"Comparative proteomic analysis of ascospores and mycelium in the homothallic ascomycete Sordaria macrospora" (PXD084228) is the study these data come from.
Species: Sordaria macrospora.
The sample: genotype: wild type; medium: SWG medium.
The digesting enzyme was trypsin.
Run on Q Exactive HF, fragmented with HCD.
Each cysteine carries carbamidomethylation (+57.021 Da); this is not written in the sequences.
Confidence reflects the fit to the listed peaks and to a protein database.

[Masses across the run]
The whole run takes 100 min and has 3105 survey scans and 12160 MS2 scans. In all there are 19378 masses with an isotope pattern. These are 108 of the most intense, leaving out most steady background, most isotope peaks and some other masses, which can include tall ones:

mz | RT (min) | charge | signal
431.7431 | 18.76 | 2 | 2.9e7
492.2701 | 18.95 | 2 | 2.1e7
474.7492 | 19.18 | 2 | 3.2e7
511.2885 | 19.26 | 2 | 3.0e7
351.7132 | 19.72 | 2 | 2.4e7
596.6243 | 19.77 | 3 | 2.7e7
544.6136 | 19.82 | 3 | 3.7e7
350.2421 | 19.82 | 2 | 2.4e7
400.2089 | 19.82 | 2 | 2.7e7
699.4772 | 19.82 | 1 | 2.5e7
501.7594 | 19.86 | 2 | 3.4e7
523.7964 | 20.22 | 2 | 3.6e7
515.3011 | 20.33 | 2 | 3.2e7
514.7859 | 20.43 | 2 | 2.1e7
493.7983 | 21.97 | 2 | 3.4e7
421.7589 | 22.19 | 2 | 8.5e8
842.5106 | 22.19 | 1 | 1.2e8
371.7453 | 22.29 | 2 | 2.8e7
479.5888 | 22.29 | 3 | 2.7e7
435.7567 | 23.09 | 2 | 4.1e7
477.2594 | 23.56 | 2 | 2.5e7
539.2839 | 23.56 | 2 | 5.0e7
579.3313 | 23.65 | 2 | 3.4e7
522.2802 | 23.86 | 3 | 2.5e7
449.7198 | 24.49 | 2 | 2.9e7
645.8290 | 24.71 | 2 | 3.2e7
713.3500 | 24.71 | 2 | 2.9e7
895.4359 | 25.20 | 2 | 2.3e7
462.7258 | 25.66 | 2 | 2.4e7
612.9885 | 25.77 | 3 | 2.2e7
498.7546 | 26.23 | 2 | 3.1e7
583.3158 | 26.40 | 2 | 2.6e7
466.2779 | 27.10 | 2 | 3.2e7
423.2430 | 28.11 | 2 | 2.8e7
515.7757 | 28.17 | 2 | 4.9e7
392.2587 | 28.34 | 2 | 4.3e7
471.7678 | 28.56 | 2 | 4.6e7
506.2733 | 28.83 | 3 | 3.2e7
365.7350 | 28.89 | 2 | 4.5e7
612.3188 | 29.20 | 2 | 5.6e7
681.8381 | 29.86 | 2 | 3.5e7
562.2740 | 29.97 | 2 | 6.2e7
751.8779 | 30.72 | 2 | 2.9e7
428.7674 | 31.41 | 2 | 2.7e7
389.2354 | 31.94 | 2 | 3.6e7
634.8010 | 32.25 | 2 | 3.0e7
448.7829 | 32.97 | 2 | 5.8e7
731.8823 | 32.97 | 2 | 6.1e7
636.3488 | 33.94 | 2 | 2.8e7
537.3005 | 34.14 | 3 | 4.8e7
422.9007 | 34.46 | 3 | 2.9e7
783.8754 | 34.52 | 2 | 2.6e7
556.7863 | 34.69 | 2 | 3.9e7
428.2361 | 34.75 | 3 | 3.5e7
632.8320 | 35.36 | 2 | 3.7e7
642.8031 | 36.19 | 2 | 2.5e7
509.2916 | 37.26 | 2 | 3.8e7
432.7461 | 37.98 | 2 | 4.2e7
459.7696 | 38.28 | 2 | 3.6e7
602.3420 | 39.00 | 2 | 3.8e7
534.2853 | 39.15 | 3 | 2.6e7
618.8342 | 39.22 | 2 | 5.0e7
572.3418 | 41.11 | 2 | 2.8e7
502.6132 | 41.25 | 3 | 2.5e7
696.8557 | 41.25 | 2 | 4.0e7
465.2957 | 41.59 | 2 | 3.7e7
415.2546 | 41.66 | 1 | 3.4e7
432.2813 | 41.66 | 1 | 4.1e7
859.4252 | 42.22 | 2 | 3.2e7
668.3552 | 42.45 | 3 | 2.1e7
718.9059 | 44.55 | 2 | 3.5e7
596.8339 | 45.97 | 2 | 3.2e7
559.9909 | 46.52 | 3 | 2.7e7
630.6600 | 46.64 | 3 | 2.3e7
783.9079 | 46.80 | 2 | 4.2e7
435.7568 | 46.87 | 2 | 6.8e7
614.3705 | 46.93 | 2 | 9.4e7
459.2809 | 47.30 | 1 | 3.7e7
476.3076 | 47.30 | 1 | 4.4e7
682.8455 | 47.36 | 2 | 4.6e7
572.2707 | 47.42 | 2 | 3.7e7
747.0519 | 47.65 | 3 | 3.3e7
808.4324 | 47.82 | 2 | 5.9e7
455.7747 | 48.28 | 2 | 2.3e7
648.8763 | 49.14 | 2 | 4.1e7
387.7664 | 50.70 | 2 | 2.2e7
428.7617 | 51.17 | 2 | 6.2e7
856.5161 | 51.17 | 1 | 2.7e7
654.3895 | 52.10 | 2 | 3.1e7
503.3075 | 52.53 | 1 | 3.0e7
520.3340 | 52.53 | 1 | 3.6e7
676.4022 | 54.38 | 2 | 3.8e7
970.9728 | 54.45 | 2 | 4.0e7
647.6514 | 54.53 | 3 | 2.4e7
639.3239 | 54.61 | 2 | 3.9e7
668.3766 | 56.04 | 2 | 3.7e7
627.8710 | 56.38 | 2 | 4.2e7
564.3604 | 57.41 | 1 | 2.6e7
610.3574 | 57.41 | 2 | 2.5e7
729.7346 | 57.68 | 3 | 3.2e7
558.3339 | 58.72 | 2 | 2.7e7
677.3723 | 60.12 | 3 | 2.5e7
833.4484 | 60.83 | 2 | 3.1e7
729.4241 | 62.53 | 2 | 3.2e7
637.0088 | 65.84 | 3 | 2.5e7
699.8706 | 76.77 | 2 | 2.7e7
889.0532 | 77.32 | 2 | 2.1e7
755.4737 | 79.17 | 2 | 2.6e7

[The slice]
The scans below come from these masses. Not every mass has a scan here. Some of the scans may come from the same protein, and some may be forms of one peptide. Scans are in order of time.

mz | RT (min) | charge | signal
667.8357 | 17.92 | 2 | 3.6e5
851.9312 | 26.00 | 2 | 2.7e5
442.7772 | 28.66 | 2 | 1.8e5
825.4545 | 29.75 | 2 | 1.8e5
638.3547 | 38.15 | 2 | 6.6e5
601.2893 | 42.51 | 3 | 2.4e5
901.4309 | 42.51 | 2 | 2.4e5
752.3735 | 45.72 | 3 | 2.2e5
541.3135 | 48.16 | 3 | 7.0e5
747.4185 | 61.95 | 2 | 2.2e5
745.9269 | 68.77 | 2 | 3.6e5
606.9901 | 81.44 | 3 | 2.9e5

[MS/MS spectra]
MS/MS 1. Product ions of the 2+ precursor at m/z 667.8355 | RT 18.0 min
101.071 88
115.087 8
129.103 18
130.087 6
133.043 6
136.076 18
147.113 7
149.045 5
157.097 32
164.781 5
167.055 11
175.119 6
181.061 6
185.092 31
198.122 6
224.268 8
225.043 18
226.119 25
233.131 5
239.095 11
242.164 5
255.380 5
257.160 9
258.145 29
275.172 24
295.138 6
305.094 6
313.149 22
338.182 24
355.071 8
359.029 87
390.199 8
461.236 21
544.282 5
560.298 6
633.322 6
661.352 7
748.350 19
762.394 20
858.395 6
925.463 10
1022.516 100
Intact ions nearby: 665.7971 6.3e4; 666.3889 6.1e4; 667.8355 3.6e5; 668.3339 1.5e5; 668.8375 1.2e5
Suggested sequence: SPQPYTTVADQK (confidence 99%)
Source protein: Metallo-beta-lactamase domain-containing protein (SMACR_09137, A0A8S8ZGH2)
Marked peaks: Q immonium at 101.071, y1-H2O at 129.103, y1-NH3 at 130.087, Y immonium at 136.076, y1 at 147.113, a2 at 157.097, b2 at 185.092, int PQ-CO at 198.122, int PQ at 226.119, y2-H2O at 257.160, y2-NH3 at 258.145, y2 at 275.172, b3-H2O at 295.138, b3 at 313.149, y3 at 390.199, y4 at 461.236, int PYTTVA at 633.322, y6 at 661.352, y7 at 762.394, y8 at 925.463, y9 at 1022.516

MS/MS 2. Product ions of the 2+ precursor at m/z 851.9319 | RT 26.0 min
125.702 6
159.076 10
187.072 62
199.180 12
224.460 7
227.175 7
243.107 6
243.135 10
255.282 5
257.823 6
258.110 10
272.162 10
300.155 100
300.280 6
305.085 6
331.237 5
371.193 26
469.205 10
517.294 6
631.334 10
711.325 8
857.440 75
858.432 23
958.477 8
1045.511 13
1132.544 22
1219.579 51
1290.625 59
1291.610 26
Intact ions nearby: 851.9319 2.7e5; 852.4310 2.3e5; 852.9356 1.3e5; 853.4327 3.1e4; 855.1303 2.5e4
Suggested sequence: GELIASSSTPENQIEK (confidence 99%)
Source protein: Pyridoxal phosphate homeostasis protein (SMACR_09360, A0A8S8Z9W3)
Marked peaks: a2 at 159.076, b2 at 187.072, int LI-CO at 199.180, int LI at 227.175, int NQ at 243.107, int EL at 243.135, a3 at 272.162, b3 at 300.155, int QIE at 371.193, int PENQ at 469.205, y4 at 517.294, y5 at 631.334, int PENQIE at 711.325, y7 at 857.440, y8 at 958.477, y9 at 1045.511, y10 at 1132.544, y11 at 1219.579, y12 at 1290.625

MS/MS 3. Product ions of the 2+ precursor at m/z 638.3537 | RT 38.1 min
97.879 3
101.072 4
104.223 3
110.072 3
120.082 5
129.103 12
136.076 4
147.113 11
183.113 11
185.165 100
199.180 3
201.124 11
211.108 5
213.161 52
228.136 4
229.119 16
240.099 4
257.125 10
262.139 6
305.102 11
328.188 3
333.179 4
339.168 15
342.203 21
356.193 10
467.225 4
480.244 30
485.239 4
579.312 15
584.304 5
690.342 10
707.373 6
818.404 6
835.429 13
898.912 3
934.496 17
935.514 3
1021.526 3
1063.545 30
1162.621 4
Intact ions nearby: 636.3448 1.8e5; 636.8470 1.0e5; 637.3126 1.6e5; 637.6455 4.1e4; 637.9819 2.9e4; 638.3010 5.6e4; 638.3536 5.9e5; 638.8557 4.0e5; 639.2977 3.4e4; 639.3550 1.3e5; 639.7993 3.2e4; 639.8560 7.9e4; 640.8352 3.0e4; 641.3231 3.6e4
Suggested sequence: IVEVQQVFADK (confidence 99%)
Source protein: Metallo-beta-lactamase domain-containing protein (SMACR_09137, A0A8S8ZGH2)
Marked peaks: Q immonium at 101.072, F immonium at 120.082, y1-H2O at 129.103, y1 at 147.113, a2 at 185.165, int VE-CO at 201.124, int VE-H2O at 211.108, b2 at 213.161, int VQ at 228.136, int VE at 229.119, int QQ at 257.125, y2 at 262.139, int VEV at 328.188, y3 at 333.179, b3 at 342.203, int VQQ at 356.193, y4 at 480.244, int EVQQ at 485.239, y5 at 579.312, y6-NH3 at 690.342, y6 at 707.373, y7-NH3 at 818.404, y7 at 835.429, y8 at 934.496, y9 at 1063.545, y10 at 1162.621

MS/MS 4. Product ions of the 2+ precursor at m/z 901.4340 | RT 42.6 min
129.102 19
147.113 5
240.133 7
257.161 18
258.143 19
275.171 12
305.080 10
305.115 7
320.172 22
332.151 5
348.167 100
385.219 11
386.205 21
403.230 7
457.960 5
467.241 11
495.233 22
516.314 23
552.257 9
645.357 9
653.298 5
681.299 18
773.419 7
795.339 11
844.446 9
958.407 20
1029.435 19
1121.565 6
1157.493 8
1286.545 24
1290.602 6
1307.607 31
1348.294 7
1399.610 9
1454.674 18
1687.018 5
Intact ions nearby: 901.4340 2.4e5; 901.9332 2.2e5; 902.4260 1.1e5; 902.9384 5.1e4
Suggested sequence: (pyro)-QVHFGENYAQELQQK (confidence 99%)
Source protein: Pyridoxal phosphate homeostasis protein (SMACR_09360, A0A8S8Z9W3)
Marked peaks: y1-H2O at 129.102, y1 at 147.113, y2-H2O at 257.161, y2-NH3 at 258.143, y2 at 275.171, a3 at 320.172, b3 at 348.167, y3-H2O at 385.219, y3-NH3 at 386.205, y3 at 403.230, a4 at 467.241, b4 at 495.233, y4 at 516.314, b5 at 552.257, y5 at 645.357, b6 at 681.299, y6 at 773.419, b7 at 795.339, y7 at 844.446, b8 at 958.407, b9 at 1029.435, y9 at 1121.565, b10 at 1157.493, b11 at 1286.545, y11-NH3 at 1290.602, y11 at 1307.607, b12 at 1399.610, y12 at 1454.674

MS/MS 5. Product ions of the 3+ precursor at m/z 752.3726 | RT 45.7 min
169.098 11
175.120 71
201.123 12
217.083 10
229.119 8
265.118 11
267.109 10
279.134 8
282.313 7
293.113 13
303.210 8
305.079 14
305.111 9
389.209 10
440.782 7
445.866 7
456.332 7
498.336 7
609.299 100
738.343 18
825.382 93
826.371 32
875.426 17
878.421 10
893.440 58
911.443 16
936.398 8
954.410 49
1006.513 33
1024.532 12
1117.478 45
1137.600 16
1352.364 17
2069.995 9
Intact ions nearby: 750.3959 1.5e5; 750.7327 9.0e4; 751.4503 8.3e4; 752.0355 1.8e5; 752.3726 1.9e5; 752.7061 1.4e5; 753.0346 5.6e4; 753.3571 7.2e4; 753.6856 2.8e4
Suggested sequence: EVIEHTTTILYESEGYVDR selected as M+1 (confidence 99%)
Source protein: t-SNARE coiled-coil homology domain-containing protein (SMACR_06984, A0A8S8ZI05)
Marked peaks: y1 at 175.120, a2 at 201.123, int ES at 217.083, b2 at 229.119, int YE-CO at 265.118, int EH at 267.109, int YE at 293.113, y3 at 389.209, y5 at 609.299, y6 at 738.343, y7 at 825.382, b8-H2O at 893.440, b8 at 911.443, y8-H2O at 936.398, y8 at 954.410, b9-H2O at 1006.513, b9 at 1024.532, y9 at 1117.478, b10 at 1137.600

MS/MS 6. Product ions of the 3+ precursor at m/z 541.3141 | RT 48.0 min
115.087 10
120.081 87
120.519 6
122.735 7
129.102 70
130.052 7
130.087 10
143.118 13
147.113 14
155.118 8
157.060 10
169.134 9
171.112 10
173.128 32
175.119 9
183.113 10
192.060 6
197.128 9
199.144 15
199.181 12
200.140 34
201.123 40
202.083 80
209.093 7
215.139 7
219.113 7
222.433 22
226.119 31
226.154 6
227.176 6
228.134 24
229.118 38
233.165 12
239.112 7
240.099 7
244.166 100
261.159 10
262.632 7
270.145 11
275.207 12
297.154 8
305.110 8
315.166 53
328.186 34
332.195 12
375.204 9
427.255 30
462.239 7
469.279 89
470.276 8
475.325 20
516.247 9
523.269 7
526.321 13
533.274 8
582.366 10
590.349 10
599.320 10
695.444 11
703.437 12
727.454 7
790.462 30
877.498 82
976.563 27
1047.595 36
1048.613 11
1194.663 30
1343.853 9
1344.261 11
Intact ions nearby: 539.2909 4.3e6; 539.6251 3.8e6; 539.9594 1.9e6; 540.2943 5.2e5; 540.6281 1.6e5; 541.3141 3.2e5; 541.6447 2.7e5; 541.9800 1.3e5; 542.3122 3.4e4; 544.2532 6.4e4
Suggested sequence: ISNLFAVSSLDSLKK (confidence 99%)
Source protein: Pyridoxal phosphate homeostasis protein (SMACR_09360, A0A8S8Z9W3)
Marked peaks: F immonium at 120.081, y1-H2O at 129.102, y1-NH3 at 130.087, y1 at 147.113, a2 at 173.128, b2-H2O at 183.113, b2 at 201.123, y2 at 275.207, b3-H2O at 297.154, b3 at 315.166, int LFA at 332.195, int NLF at 375.204, y4 at 475.325, y5 at 590.349, y6 at 703.437, y7 at 790.462, y8 at 877.498, y9 at 976.563, y10 at 1047.595, y11 at 1194.663

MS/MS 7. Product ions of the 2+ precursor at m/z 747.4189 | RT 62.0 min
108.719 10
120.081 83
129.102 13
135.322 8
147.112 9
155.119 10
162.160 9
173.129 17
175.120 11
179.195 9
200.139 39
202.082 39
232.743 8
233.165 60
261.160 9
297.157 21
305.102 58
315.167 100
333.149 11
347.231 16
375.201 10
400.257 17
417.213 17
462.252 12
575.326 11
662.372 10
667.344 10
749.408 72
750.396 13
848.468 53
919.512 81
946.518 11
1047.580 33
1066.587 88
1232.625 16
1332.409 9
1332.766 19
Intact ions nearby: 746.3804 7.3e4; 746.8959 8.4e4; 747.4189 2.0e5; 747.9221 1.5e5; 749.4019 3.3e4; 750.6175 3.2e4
Relative to scan 6, this peptide measures about 128.10 Da lighter. The peaks in common include that scan's b3 and y1. Shifted by that mass: scan 6's y4 to 347.231 (y3 here), y5 to 462.252 (y4 here), y7 to 662.372 (y6 here), y8 to 749.408 (y7 here), y9 to 848.468 (y8 here).
Suggested sequence: ISNLFAVSSLDSLK (confidence 99%)
Source protein: Pyridoxal phosphate homeostasis protein (SMACR_09360, A0A8S8Z9W3)
Marked peaks: F immonium at 120.081, y1-H2O at 129.102, y1 at 147.112, a2 at 173.129, int SN at 202.082, int LF-CO at 233.165, int LF at 261.160, b3-H2O at 297.157, b3 at 315.167, y3 at 347.231, y7 2+ at 375.201, y4 at 462.252, b5 at 575.326, y6 at 662.372, y7 at 749.408, y8 at 848.468, y9 at 919.512, y10 at 1066.587

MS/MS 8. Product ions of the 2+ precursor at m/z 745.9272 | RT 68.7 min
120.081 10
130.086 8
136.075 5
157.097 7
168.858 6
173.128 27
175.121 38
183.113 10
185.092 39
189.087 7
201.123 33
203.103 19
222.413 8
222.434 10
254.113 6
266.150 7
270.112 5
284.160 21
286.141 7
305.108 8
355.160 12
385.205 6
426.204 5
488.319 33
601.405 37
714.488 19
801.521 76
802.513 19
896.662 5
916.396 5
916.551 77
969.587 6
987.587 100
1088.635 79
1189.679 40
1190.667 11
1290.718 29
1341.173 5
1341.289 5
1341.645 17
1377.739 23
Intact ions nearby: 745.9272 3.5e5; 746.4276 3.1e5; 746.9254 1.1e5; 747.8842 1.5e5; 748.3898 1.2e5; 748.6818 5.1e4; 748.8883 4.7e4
Suggested sequence: ISTTTADSLLSLIR (confidence 99%)
Source protein: Metallo-beta-lactamase domain-containing protein (SMACR_09137, A0A8S8ZGH2)
Marked peaks: a2 at 173.128, y1 at 175.121, b2-H2O at 183.113, int TT-H2O at 185.092, int ST at 189.087, b2 at 201.123, int TT at 203.103, b3-H2O at 284.160, b4-H2O at 385.205, y4 at 488.319, y5 at 601.405, y6 at 714.488, y7 at 801.521, y8 at 916.551, y9-H2O at 969.587, y9 at 987.587, y10 at 1088.635, y11 at 1189.679, y12 at 1290.718, y13 at 1377.739

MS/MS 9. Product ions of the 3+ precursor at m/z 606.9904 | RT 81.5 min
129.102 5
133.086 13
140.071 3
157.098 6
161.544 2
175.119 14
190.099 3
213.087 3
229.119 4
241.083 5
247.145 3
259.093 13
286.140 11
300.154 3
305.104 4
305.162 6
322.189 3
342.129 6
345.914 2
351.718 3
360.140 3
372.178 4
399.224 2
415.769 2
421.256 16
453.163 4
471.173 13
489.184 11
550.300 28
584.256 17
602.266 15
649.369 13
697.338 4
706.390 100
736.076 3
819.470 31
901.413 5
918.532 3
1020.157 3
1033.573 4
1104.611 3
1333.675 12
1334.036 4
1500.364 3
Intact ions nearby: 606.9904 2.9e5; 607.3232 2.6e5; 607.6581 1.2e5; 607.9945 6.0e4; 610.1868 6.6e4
Suggested sequence: ETEEIIADVLGVEVFR (confidence 99%)
Source protein: Eukaryotic translation initiation factor 6 (spd3, A0A8S8ZJT0)
Marked peaks: int GV-CO at 129.102, int GV at 157.098, y1 at 175.119, b2-H2O at 213.087, int VE at 229.119, int EE-H2O at 241.083, int VF at 247.145, int EE at 259.093, int ADV at 286.140, int IAD at 300.154, y2-NH3 at 305.162, y2 at 322.189, b3-H2O at 342.129, b3 at 360.140, int EEI at 372.178, int IADV at 399.224, y3 at 421.256, b4-H2O at 471.173, b4 at 489.184, y4 at 550.300, b5-H2O at 584.256, b5 at 602.266, y5 at 649.369, b6-H2O at 697.338, y6 at 706.390, y7 at 819.470, b8 at 901.413, y8 at 918.532, y9 at 1033.573, y10 at 1104.611

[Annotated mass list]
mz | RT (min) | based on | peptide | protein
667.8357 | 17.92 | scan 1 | SPQPYTTVADQK | Metallo-beta-lactamase domain-containing protein (A0A8S8ZGH2)
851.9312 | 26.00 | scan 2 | GELIASSSTPENQIEK | Pyridoxal phosphate homeostasis protein (A0A8S8Z9W3)
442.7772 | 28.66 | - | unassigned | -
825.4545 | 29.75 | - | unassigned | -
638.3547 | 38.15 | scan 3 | IVEVQQVFADK | Metallo-beta-lactamase domain-containing protein (A0A8S8ZGH2)
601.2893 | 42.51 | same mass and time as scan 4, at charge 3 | (pyro)-QVHFGENYAQELQQK | Pyridoxal phosphate homeostasis protein (A0A8S8Z9W3)
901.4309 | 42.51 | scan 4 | (pyro)-QVHFGENYAQELQQK | Pyridoxal phosphate homeostasis protein (A0A8S8Z9W3)
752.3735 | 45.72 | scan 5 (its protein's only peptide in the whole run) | EVIEHTTTILYESEGYVDR selected as M+1 | t-SNARE coiled-coil homology domain-containing protein (A0A8S8ZI05) (rests on one peptide)
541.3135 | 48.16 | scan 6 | ISNLFAVSSLDSLKK | Pyridoxal phosphate homeostasis protein (A0A8S8Z9W3)
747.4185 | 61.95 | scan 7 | ISNLFAVSSLDSLK | Pyridoxal phosphate homeostasis protein (A0A8S8Z9W3)
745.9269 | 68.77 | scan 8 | ISTTTADSLLSLIR | Metallo-beta-lactamase domain-containing protein (A0A8S8ZGH2)
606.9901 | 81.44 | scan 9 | ETEEIIADVLGVEVFR | spd3

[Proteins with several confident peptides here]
- Scans 1, 3 and 8: 3 peptides of Metallo-beta-lactamase domain-containing protein (SMACR_09137, A0A8S8ZGH2). These scans cover residues 60-73, 128-138 and 243-254 of its 317 residues.
- Scans 2, 4, 6 and 7: 4 peptides of Pyridoxal phosphate homeostasis protein (SMACR_09360, A0A8S8Z9W3). These scans cover residues 61-75, 102-116 and 125-140 of its 266 residues.